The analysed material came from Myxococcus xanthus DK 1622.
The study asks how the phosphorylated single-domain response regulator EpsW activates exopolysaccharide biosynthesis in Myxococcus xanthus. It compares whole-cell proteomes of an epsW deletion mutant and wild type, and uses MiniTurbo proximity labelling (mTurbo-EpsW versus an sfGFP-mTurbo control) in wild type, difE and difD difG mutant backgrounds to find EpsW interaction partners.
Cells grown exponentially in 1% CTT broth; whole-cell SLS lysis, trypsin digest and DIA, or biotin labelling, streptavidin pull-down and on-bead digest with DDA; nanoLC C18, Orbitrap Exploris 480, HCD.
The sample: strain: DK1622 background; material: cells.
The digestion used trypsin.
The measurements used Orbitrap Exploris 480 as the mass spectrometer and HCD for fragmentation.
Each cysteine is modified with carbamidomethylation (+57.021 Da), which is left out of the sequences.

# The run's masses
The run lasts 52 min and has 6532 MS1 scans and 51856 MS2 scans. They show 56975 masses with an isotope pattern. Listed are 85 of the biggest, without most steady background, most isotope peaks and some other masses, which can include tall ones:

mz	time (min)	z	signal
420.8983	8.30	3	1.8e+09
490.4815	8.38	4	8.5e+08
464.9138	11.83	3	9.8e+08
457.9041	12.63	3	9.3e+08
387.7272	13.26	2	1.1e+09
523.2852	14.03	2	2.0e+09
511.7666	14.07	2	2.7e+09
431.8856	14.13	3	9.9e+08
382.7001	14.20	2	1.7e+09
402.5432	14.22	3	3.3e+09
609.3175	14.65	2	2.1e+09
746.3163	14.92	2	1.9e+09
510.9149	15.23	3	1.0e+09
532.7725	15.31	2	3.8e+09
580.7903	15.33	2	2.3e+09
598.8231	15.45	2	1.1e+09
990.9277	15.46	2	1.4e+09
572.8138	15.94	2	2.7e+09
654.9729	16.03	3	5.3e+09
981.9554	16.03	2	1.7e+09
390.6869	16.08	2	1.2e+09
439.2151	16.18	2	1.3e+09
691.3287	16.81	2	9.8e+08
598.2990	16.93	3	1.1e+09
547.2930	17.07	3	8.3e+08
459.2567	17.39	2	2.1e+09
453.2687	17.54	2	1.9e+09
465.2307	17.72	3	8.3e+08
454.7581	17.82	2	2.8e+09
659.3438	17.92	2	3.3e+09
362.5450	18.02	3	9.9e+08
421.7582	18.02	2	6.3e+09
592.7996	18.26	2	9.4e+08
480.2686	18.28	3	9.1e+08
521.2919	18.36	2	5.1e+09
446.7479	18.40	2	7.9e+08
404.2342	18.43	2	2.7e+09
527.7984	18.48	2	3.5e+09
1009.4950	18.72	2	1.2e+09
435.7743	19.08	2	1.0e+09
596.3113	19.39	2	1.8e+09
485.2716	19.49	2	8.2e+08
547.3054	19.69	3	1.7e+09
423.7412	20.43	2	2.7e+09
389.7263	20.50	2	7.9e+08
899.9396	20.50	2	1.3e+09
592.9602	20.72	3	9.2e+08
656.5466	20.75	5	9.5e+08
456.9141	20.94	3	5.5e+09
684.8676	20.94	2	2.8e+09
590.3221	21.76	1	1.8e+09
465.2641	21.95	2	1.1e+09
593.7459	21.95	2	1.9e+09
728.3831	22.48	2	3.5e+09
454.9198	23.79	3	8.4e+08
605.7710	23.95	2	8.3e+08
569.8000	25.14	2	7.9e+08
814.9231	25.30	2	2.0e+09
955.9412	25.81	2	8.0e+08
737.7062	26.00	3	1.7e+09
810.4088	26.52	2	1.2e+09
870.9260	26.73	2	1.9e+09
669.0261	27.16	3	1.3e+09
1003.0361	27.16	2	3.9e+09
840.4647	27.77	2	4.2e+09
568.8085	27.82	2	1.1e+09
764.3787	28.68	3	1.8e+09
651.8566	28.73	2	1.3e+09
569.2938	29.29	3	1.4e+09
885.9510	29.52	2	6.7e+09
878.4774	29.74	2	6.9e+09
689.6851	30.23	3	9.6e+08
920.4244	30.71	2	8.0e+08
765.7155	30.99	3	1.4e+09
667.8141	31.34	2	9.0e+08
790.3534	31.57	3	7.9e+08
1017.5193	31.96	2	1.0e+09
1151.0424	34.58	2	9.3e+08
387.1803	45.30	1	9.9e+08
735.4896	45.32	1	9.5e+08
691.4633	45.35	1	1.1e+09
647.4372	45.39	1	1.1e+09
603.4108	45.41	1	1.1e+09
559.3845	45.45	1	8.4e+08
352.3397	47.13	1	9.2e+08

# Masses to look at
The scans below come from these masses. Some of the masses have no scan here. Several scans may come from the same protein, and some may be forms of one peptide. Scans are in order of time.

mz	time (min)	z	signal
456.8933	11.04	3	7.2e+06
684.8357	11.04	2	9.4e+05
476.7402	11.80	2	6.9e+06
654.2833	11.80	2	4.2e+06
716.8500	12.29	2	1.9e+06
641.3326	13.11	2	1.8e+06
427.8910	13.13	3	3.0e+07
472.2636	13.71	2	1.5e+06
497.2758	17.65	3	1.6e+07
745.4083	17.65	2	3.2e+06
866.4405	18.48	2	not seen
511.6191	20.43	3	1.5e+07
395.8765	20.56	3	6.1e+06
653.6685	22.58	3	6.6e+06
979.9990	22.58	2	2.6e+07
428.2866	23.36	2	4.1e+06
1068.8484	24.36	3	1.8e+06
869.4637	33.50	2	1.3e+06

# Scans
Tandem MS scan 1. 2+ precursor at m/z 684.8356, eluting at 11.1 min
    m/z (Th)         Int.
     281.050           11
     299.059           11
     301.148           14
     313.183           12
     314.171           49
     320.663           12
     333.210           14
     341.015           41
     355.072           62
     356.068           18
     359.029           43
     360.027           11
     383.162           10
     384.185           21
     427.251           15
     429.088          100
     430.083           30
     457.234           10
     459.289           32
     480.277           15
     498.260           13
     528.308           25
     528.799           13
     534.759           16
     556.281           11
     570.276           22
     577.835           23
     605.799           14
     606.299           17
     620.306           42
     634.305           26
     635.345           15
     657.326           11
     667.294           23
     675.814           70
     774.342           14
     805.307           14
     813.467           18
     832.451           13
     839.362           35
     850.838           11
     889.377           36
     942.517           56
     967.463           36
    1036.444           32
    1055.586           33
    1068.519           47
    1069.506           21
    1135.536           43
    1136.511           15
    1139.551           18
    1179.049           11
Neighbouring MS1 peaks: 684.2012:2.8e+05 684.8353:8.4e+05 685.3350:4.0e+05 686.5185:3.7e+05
Proposed sequence: TGAATKEDDFVSK - 0.99
Protein: DNA gyrase subunit A (gyrA, Q1DE91)
Fragment ions:
mz,ion
301.148,b4
333.210,y3
384.185,b5-H2O
480.277,y4
534.759,y9²⁺
570.276,y10²⁺
605.799,y11²⁺
606.299,y11²⁺ isotope
634.305,y12²⁺
675.814,parent-H2O²⁺
839.362,y7
889.377,b9
967.463,y8
1036.444,b10
1068.519,y9
1139.551,y10

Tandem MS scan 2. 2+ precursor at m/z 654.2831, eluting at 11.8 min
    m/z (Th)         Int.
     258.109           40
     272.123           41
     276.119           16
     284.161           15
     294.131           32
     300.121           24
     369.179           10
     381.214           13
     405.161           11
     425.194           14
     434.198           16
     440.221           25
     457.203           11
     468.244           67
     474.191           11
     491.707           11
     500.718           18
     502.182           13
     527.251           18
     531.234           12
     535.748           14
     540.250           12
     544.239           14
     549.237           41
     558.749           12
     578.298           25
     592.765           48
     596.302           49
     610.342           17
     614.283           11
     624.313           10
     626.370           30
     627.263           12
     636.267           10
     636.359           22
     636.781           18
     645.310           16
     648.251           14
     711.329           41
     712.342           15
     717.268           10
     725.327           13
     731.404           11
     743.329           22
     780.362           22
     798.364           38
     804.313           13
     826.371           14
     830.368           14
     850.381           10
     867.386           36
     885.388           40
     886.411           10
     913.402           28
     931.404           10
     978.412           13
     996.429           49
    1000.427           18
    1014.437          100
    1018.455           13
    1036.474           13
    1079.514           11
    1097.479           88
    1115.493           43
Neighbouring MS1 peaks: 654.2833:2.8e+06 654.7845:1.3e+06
Proposed sequence: SPSPVGADSSETSS - 0.99
Protein: Glycosyl transferase, group 1 (MXAN_2992, Q1D822)
Fragment ions:
mz,ion
272.123,b3
276.119,y3-H2O
284.161,internal SPV
294.131,y3
369.179,b4
381.214,internal PSPV
405.161,y4-H2O
468.244,b5
578.298,b7-H2O
596.302,b7
711.329,b8
780.362,b9-H2O
798.364,b9
867.386,b10-H2O
885.388,b10
996.429,b11-H2O
1014.437,b11
1097.479,b12-H2O
1115.493,b12

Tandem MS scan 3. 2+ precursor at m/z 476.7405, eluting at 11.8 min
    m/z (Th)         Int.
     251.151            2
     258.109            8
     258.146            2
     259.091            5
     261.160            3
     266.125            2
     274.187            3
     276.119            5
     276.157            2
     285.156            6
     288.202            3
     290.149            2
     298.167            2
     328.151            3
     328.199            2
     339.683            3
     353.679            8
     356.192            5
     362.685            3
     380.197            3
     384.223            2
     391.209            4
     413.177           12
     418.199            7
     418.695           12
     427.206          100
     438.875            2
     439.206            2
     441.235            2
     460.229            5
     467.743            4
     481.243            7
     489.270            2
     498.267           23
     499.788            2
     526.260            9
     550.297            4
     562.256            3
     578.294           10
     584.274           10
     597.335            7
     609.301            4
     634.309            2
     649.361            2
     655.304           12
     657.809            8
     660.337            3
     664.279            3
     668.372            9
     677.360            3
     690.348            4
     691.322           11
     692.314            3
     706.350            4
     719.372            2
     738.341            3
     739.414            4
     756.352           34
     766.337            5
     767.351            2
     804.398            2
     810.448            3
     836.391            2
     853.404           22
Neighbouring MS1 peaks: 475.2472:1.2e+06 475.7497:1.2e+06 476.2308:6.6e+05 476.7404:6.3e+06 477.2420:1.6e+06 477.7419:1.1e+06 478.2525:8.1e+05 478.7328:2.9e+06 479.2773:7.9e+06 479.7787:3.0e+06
Proposed sequence: VPTELHQE - 0.99
Protein: Glycosyl transferase, group 1 (MXAN_2992, Q1D822)
Fragment ions:
mz,ion
251.151,internal LH
258.109,y2-H2O
259.091,y2-NH3
266.125,internal HQ
276.119,y2
328.151,y5²⁺
413.177,y3
418.199,y7-H2O²⁺
418.695,y7-NH3²⁺
427.206,y7²⁺
441.235,internal PTEL
481.243,internal TELH
526.260,y4
578.294,internal PTELH
649.361,a6
655.304,y5
677.360,b6
706.350,internal PTELHQ
738.341,y6-H2O
756.352,y6
853.404,y7

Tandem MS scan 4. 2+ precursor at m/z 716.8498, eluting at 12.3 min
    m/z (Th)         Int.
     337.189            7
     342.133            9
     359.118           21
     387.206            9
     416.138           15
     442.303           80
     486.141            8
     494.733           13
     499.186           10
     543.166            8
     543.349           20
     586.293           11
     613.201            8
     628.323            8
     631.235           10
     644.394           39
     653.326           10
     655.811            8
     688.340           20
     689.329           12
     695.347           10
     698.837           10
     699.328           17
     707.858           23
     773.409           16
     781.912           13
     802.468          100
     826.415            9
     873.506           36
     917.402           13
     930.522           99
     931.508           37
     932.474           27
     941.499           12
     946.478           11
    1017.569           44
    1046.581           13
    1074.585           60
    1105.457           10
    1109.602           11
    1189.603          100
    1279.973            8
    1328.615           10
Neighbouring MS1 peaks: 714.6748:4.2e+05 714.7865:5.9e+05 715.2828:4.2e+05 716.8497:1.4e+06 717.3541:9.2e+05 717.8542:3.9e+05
Proposed sequence: NEDGSGASATTPVVK - 0.99
Protein: Glycosyl transferase, group 1 (MXAN_2992, Q1D822)
Fragment ions:
mz,ion
359.118,b3
416.138,b4
442.303,y4
486.141,b5-NH3
543.166,b6-NH3
543.349,y5
586.293,y13-H2O²⁺
631.235,b7
644.394,y6
802.468,y8
873.506,y9
930.522,y10
1017.569,y11
1074.585,y12
1189.603,y13

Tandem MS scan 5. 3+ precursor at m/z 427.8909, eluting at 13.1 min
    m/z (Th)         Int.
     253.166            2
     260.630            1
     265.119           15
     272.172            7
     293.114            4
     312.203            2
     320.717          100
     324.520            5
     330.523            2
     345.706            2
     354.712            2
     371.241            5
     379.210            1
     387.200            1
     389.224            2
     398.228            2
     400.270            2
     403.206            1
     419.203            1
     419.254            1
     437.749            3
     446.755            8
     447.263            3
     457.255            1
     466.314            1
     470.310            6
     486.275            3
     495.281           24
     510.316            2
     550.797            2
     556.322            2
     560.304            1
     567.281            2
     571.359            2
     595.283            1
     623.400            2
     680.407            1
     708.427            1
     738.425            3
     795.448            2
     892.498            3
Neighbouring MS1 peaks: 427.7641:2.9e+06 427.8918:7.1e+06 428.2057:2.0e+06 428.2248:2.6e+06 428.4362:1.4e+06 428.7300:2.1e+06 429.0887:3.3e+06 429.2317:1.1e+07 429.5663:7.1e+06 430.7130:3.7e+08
Proposed sequence: YEPPSHTPVVR - 0.99
Protein: Glycosyl transferase, group 1 (MXAN_2992, Q1D822)
Fragment ions:
mz,ion
265.119,a2
293.114,b2
330.523,y9³⁺
345.706,y6-H2O²⁺
354.712,y6²⁺
389.224,y7-H2O²⁺
398.228,y7²⁺
419.203,internal PPSH
437.749,y8-H2O²⁺
446.755,y8²⁺
470.310,y4
486.275,y9-H2O²⁺
495.281,y9²⁺
550.797,y10-H2O²⁺
571.359,y5
795.448,y7
892.498,y8

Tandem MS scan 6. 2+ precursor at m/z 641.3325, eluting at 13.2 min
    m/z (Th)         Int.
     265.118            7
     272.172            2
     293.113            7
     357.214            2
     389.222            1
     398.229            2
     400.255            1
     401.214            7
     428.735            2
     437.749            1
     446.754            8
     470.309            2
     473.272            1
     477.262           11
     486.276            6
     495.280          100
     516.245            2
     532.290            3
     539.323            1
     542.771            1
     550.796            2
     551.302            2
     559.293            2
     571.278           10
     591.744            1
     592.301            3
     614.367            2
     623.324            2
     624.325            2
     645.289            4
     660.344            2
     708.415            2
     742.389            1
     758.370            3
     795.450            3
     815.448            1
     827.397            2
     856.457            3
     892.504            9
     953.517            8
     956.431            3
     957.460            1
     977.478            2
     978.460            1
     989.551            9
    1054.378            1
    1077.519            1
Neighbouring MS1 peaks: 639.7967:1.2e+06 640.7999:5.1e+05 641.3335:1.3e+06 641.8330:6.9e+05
The same neutral mass as scan 5, in a different charge state and at about the same time. Recurring here: that scan's b2, y4, y7, y7²⁺, y8, y8²⁺ and y9²⁺.
Proposed sequence: YEPPSHTPVVR - 0.99
Protein: Glycosyl transferase, group 1 (MXAN_2992, Q1D822)
Fragment ions:
mz,ion
265.118,a2
293.113,b2
389.222,y7-H2O²⁺
398.229,y7²⁺
437.749,y8-H2O²⁺
446.754,y8²⁺
470.309,y4
486.276,y9-H2O²⁺
495.280,y9²⁺
550.796,y10-H2O²⁺
551.302,y10-H2O²⁺ isotope
708.415,y6
795.450,y7
892.504,y8
989.551,y9

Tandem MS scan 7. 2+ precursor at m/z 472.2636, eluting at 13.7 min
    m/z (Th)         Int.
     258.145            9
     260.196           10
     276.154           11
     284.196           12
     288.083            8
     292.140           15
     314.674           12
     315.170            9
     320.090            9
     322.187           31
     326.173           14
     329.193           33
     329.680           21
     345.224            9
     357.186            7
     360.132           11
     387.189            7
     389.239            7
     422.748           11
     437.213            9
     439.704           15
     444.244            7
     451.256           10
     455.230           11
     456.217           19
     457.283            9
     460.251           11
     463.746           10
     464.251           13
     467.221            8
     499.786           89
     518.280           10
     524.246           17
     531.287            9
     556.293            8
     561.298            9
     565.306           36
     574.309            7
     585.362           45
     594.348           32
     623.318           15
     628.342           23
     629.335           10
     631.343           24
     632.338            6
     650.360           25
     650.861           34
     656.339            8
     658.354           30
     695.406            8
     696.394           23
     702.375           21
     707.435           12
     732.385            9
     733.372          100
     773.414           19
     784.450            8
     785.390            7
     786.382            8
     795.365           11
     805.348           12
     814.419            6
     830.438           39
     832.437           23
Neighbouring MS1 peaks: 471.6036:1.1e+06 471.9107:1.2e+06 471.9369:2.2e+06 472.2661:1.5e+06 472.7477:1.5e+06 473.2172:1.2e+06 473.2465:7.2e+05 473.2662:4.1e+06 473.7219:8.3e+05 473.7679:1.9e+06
Proposed sequence: LGAAGDIAGAK - 0.90
Protein: Cytochrome c family protein/iron permease, FTR1 family (MXAN_5946, Q1CZU0)
Fragment ions:
mz,ion
258.145,y3-NH3
463.746,parent-NH3²⁺
467.221,b6-H2O
574.309,y6
631.343,y7
702.375,y8
773.414,y9
830.438,y10
Probable co-eluting peptide: EGRDVVEPADVAR (3+, m/z 471.58): y3 345.224, y4 460.251, y5 531.287, y6 628.342, b6 656.339

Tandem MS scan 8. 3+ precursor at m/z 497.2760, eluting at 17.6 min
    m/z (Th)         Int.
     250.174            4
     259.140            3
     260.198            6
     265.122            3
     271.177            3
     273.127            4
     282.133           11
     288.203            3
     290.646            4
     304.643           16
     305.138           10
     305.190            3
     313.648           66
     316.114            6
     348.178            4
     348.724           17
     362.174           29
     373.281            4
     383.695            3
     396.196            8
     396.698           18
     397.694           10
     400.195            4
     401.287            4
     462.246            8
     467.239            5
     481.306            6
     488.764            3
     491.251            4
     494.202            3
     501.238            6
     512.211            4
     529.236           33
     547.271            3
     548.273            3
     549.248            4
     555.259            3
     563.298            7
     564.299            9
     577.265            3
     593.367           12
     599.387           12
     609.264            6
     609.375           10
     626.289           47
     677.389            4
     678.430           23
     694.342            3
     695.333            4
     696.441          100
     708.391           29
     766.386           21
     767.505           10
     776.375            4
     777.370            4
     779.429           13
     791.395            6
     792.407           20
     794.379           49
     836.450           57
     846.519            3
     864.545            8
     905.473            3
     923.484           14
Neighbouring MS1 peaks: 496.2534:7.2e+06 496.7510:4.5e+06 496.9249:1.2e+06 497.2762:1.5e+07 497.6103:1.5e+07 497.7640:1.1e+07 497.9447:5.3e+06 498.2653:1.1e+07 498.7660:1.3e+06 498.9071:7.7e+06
Proposed sequence: QRDEPPAPTPIIR - 0.99
Protein: Glycosyl transferase, group 1 (MXAN_2992, Q1D822)
Fragment ions:
mz,ion
265.122,b4²⁺
271.177,y2-NH3
288.203,y2
304.643,b5-H2O²⁺
305.138,b5-NH3²⁺
313.648,b5²⁺
348.724,y6²⁺
362.174,b6²⁺
397.694,b7²⁺
400.195,b3
401.287,y3
501.238,a4
512.211,b4-NH3
529.236,b4
599.387,y5
609.264,b5-NH3
626.289,b5
678.430,y6-H2O
696.441,y6
766.386,a7
776.375,b7-H2O
794.379,b7
846.519,y8-H2O
Probable co-eluting peptide: ASGADGYILK (2+, m/z 497.76): y2 260.198, y3 373.281, y5 593.367, y6 708.391, y7 779.429, y8 836.450, y9 923.484

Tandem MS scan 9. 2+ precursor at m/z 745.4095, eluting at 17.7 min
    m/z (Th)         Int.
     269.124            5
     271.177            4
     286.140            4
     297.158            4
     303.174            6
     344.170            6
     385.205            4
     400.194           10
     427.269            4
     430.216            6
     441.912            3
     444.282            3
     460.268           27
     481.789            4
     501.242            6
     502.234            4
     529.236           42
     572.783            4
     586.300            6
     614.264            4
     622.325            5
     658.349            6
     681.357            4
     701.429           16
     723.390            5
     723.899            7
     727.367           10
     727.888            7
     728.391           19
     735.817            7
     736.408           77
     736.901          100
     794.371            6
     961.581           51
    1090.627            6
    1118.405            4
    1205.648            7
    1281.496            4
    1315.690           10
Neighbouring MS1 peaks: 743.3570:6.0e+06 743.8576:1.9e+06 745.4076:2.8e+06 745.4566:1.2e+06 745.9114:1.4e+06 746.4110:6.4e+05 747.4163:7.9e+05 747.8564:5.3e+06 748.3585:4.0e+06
The same neutral mass as scan 8, at another charge and at about the same time. Shared peaks include that scan's b3, b4 and b7.
Proposed sequence: QRDEPPAPTPIIR - 0.90
Protein: Glycosyl transferase, group 1 (MXAN_2992, Q1D822)
Fragment ions:
mz,ion
271.177,y2-NH3
400.194,b3
501.242,a4
529.236,b4
658.349,b12²⁺
736.408,parent-H2O²⁺
736.901,parent-NH3²⁺
794.371,b7
961.581,y9
1090.627,y10
1205.648,y11
1315.690,b12

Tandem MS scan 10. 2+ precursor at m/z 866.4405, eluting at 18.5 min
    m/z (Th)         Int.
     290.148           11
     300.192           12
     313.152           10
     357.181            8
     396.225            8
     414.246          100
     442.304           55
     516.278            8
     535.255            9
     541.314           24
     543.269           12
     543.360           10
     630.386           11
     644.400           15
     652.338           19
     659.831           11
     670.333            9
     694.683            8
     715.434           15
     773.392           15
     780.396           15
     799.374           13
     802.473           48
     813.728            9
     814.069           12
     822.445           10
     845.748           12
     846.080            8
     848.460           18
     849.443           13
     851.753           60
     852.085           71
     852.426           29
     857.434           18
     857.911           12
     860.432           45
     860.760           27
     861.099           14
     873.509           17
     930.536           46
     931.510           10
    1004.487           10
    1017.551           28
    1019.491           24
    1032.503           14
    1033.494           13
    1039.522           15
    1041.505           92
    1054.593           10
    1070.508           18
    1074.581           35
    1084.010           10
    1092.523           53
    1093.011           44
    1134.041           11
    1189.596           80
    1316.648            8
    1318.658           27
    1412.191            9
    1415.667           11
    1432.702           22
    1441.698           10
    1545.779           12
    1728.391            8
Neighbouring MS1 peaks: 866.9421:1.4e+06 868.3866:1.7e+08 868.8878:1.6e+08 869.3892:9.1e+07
Compared with scan 4, the neutral mass is about 299.18 Da heavier. Recurring here: that scan's y5, y6, y8, y9, y10, y11, y12 and y13.
Proposed sequence: SVLNEDGSGASATTPVVK - 0.99
Protein: Glycosyl transferase, group 1 (MXAN_2992, Q1D822)
Fragment ions:
mz,ion
300.192,b3
357.181,internal LNE
396.225,b4-H2O
442.304,y4
543.269,b5
543.360,y5
644.400,y6
659.831,y14²⁺
715.434,y7
773.392,y16²⁺
802.473,y8
857.434,parent-H2O²⁺
857.911,parent-NH3²⁺
873.509,y9
930.536,y10
1017.551,y11
1074.581,y12
1189.596,y13
1318.658,y14
1415.667,y15-NH3
1432.702,y15
1545.779,y16

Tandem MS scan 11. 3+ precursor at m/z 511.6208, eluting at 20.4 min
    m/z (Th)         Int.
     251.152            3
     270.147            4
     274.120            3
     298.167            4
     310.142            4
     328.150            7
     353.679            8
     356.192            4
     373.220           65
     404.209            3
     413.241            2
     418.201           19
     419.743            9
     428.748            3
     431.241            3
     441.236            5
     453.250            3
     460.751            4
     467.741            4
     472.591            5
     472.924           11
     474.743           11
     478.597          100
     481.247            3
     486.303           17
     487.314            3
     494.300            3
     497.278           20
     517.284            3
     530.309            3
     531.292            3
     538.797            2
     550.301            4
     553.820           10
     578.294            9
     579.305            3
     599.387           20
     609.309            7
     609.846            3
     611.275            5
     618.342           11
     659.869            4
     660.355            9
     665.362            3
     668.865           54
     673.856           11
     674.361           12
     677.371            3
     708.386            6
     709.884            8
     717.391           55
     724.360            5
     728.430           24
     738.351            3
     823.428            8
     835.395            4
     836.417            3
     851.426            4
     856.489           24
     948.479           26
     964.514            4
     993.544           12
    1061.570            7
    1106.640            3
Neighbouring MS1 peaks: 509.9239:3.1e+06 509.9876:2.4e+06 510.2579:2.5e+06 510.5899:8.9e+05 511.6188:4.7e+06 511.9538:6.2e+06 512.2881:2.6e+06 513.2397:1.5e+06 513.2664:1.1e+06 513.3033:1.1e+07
Against scan 3, this peptide measures about 580.37 Da heavier. Shifted by that mass, divided by the ion's charge: that scan's y2 to 856.489 (y7 here), y3 to 993.544 (y8 here), y4 to 1106.640 (y9 here), y5²⁺ to 618.342 (y10²⁺ here), y7²⁺ to 717.391 (y12²⁺ here).
Proposed sequence: VPTELHQELIPTR - 0.99
Protein: Glycosyl transferase, group 1 (MXAN_2992, Q1D822)
Fragment ions:
mz,ion
251.152,internal LH
310.142,internal PTE-H2O
328.150,internal PTE
356.192,y3-NH3
373.220,y3
419.743,y7-H2O²⁺
428.748,y7²⁺
441.236,internal PTEL
467.741,b8²⁺
478.597,y12³⁺
486.303,y4
497.278,y8²⁺
553.820,y9²⁺
578.294,internal PTELH
599.387,y5
618.342,y10²⁺
660.355,y11-NH3²⁺
668.865,y11²⁺
708.386,y12-H2O²⁺
717.391,y12²⁺
728.430,y6
856.489,y7
993.544,y8
1106.640,y9

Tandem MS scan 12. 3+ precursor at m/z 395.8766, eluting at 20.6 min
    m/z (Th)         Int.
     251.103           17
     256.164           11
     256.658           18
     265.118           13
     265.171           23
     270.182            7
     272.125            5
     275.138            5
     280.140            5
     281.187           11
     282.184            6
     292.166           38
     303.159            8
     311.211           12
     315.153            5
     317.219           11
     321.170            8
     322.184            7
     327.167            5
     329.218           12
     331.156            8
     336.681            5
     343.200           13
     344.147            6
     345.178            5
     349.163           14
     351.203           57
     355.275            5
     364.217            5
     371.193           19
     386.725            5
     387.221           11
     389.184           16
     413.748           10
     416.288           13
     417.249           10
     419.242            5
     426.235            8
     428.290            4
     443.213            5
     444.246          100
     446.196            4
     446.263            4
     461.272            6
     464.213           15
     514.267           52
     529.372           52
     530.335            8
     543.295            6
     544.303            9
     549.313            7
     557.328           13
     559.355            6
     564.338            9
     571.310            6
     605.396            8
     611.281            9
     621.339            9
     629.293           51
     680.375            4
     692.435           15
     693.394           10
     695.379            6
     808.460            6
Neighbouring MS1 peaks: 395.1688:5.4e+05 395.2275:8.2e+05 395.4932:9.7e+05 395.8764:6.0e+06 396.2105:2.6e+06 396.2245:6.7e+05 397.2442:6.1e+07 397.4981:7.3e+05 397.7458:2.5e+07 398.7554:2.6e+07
Proposed sequence: no confident match

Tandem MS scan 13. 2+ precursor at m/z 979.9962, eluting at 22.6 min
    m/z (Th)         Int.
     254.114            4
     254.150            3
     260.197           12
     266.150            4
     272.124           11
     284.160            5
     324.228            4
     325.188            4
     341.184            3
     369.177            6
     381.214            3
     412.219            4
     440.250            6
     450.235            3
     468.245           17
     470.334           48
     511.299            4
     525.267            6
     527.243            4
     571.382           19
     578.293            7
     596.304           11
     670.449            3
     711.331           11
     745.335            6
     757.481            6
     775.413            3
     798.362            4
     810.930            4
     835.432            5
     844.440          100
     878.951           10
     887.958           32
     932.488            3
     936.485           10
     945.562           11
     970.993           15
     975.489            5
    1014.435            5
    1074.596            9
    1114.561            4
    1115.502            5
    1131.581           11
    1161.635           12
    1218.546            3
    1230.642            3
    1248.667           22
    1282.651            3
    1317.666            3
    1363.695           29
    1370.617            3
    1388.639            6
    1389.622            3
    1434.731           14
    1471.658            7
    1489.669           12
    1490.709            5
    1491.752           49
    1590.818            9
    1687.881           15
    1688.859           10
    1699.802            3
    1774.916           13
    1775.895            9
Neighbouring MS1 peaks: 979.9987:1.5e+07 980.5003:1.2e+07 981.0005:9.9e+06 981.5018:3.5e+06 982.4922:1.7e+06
Against scan 2, the neutral mass is about 651.43 Da heavier. Shared peaks include scan 2's b3, b4, b5, b7, b8, b9 and b11. Shifted by that mass: that scan's y3 to 945.562 (y9 here).
Proposed sequence: SPSPVGADSSETSSVTPIIK - 0.99
Protein: Glycosyl transferase, group 1 (MXAN_2992, Q1D822)
Fragment ions:
mz,ion
254.114,b3-H2O
254.150,internal PVG
260.197,y2
266.150,internal SPV-H2O
272.124,b3
284.160,internal SPV
324.228,internal PII
325.188,internal PVGA
341.184,a4
369.177,b4
381.214,internal PSPV
440.250,a5
450.235,b5-H2O
468.245,b5
470.334,y4
525.267,b6
527.243,internal PVGADS
571.382,y5
578.293,b7-H2O
596.304,b7
670.449,y6
711.331,b8
757.481,y7
798.362,b9
835.432,y17-H2O²⁺
844.440,y17²⁺
878.951,y18-H2O²⁺
887.958,y18²⁺
936.485,y19²⁺
945.562,y9
970.993,parent-H2O²⁺
1014.435,b11
1074.596,y10
1161.635,y11
1248.667,y12
1363.695,y13
1370.617,b15-H2O
1434.731,y14
1471.658,b16-H2O
1489.669,b16
1491.752,y15
1590.818,y16
1687.881,y17
1699.802,b18
1774.916,y18

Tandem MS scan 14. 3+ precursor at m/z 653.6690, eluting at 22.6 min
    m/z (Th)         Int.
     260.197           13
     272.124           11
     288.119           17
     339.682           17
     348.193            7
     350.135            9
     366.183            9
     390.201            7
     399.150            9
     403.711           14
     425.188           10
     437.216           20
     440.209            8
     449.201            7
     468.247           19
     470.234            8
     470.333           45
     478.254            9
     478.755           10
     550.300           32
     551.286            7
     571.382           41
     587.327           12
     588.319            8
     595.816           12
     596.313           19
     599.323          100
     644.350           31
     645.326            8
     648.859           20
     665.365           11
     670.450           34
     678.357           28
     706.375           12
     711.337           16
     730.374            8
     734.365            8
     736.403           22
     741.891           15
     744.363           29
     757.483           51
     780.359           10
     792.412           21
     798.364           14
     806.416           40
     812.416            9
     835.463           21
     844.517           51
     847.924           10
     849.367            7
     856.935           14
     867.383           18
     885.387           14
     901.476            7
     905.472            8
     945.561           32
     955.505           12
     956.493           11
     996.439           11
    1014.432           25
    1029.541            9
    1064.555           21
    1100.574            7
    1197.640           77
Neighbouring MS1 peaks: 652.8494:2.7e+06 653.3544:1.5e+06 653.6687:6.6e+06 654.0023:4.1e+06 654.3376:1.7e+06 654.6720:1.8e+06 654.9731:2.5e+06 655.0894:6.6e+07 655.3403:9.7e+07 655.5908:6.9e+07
The same neutral mass as scan 13, at another charge and at about the same time. The peaks in common include that scan's b9, b11, y2, y4, y5, y6, y7 and y9.
Proposed sequence: SPSPVGADSSETSSVTPIIK - 0.99
Protein: Glycosyl transferase, group 1 (MXAN_2992, Q1D822)
Fragment ions:
mz,ion
260.197,y2
272.124,b3
468.247,b5
470.333,y4
571.382,y5
670.450,y6
711.337,b8
757.483,y7
780.359,b9-H2O
798.364,b9
844.517,y8
867.383,b10-H2O
885.387,b10
945.561,y9
996.439,b11-H2O
1014.432,b11

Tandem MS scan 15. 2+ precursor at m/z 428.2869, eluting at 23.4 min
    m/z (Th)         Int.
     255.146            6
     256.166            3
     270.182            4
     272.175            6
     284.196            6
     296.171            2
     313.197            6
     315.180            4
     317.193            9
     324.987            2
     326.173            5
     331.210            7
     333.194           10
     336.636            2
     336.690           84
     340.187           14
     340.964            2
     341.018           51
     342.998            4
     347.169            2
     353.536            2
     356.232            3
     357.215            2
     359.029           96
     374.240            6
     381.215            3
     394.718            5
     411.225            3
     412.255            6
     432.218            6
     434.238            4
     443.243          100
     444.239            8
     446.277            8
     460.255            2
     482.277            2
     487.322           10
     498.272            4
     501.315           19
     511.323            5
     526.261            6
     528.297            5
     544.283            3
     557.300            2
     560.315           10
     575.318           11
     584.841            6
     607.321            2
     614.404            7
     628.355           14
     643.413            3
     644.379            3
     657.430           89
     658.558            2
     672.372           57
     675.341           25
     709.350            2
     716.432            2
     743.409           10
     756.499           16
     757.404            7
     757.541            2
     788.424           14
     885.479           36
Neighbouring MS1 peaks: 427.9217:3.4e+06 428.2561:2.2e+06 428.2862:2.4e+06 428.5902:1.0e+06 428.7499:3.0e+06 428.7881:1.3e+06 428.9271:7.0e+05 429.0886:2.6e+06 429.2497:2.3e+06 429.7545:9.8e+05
Proposed sequence: VVGLLQVK - 0.90
Protein: DNA gyrase subunit A (gyrA, Q1DE91)
Fragment ions:
mz,ion
256.166,b3
356.232,y3-H2O
357.215,y3-NH3
374.240,y3
487.322,y4
657.430,y6
756.499,y7
Probable co-eluting peptide: ILGIPLDKDAAR (3+, m/z 427.92): b3 284.196, y3 317.193, y4 432.218, y5 560.315, y6 675.341, y7 788.424, y8 885.479

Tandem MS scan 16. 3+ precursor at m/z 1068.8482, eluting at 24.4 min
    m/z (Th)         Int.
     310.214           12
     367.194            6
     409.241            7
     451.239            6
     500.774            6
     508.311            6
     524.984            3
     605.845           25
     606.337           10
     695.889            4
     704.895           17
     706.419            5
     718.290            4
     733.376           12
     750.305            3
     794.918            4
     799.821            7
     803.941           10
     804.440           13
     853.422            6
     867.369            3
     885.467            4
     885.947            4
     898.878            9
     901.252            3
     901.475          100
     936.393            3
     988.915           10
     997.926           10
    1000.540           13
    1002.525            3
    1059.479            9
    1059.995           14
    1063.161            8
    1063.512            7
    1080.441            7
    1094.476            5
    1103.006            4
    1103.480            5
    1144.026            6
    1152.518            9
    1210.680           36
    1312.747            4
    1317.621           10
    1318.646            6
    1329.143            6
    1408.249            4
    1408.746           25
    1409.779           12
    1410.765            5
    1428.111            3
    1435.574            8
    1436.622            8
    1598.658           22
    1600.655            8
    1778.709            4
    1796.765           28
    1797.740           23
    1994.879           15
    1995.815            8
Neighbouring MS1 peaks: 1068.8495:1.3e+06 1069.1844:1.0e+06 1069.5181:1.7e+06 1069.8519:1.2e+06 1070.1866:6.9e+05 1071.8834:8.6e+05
Proposed sequence: ASSSGGTDSSSRPEEYPTPTPIVPAPSSLSSR - 0.90
Protein: Glycosyl transferase, group 1 (MXAN_2992, Q1D822)
Fragment ions:
mz,ion
310.214,internal PIV
367.194,y7²⁺
409.241,internal PTPI
451.239,y9²⁺
500.774,y10²⁺
508.311,internal PTPIV
605.845,y12²⁺
695.889,y14-H2O²⁺
704.895,y14²⁺
718.290,b15²⁺
733.376,y7
750.305,b9
799.821,b16²⁺
803.941,y16²⁺
804.440,y16²⁺ isotope
885.467,y17²⁺
898.878,b18²⁺
901.475,y9
988.915,b20-H2O²⁺
997.926,b20²⁺
1000.540,y10
1063.161,parent-NH3³⁺
1080.441,b12
1094.476,b22-NH3²⁺
1103.006,b22²⁺
1144.026,b23-NH3²⁺
1152.518,b23²⁺
1210.680,y12
1329.143,y25²⁺
1435.574,b15
1598.658,b16
1796.765,b18
1994.879,b20

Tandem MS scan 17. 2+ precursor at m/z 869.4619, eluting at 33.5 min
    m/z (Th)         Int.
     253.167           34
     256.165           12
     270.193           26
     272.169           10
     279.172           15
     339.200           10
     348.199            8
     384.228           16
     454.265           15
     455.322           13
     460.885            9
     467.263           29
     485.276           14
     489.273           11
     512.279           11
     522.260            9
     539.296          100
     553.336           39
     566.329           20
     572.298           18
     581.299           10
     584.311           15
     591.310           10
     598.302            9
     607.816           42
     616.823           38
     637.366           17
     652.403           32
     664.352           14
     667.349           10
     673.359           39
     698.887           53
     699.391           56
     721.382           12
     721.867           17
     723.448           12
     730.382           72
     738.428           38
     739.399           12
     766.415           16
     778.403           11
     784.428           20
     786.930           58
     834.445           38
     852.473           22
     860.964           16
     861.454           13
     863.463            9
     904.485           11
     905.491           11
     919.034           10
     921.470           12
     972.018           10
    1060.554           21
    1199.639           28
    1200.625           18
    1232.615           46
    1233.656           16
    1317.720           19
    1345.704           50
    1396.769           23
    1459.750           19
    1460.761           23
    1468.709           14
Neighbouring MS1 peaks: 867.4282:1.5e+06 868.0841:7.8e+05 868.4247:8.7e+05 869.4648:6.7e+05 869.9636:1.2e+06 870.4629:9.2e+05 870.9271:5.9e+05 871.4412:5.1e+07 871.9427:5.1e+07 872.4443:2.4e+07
Proposed sequence: not identified

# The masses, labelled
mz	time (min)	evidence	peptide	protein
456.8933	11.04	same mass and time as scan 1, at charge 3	TGAATKEDDFVSK	gyrA
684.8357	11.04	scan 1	TGAATKEDDFVSK	gyrA
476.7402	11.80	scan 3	VPTELHQE	Glycosyl transferase, group 1 (Q1D822)
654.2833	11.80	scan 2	SPSPVGADSSETSS	Glycosyl transferase, group 1 (Q1D822)
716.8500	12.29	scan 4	NEDGSGASATTPVVK	Glycosyl transferase, group 1 (Q1D822)
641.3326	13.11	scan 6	YEPPSHTPVVR	Glycosyl transferase, group 1 (Q1D822)
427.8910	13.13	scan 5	YEPPSHTPVVR	Glycosyl transferase, group 1 (Q1D822)
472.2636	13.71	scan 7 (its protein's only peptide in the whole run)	LGAAGDIAGAK	Cytochrome c family protein/iron permease, FTR1 family (Q1CZU0) (rests on one peptide)
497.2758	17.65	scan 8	QRDEPPAPTPIIR	Glycosyl transferase, group 1 (Q1D822)
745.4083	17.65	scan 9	QRDEPPAPTPIIR	Glycosyl transferase, group 1 (Q1D822)
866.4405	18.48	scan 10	SVLNEDGSGASATTPVVK	Glycosyl transferase, group 1 (Q1D822)
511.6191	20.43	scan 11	VPTELHQELIPTR	Glycosyl transferase, group 1 (Q1D822)
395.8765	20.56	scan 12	not assigned	-
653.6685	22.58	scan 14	SPSPVGADSSETSSVTPIIK	Glycosyl transferase, group 1 (Q1D822)
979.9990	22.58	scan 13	SPSPVGADSSETSSVTPIIK	Glycosyl transferase, group 1 (Q1D822)
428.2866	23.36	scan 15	VVGLLQVK	gyrA
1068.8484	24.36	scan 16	ASSSGGTDSSSRPEEYPTPTPIVPAPSSLSSR	Glycosyl transferase, group 1 (Q1D822)
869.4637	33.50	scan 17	not assigned	-

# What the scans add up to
- Scans 1 and 15: 2 peptides of DNA gyrase subunit A (gyrA, Q1DE91). These scans cover residues 599-611 and 814-821 of its 942 residues.
- Scans 2, 3, 4, 5, 6, 8, 9, 10, 11, 13, 14 and 16: 9 peptides of Glycosyl transferase, group 1 (MXAN_2992, Q1D822). These scans cover residues 613-630, 638-657, 695-705 and 711-768 of its 1030 residues.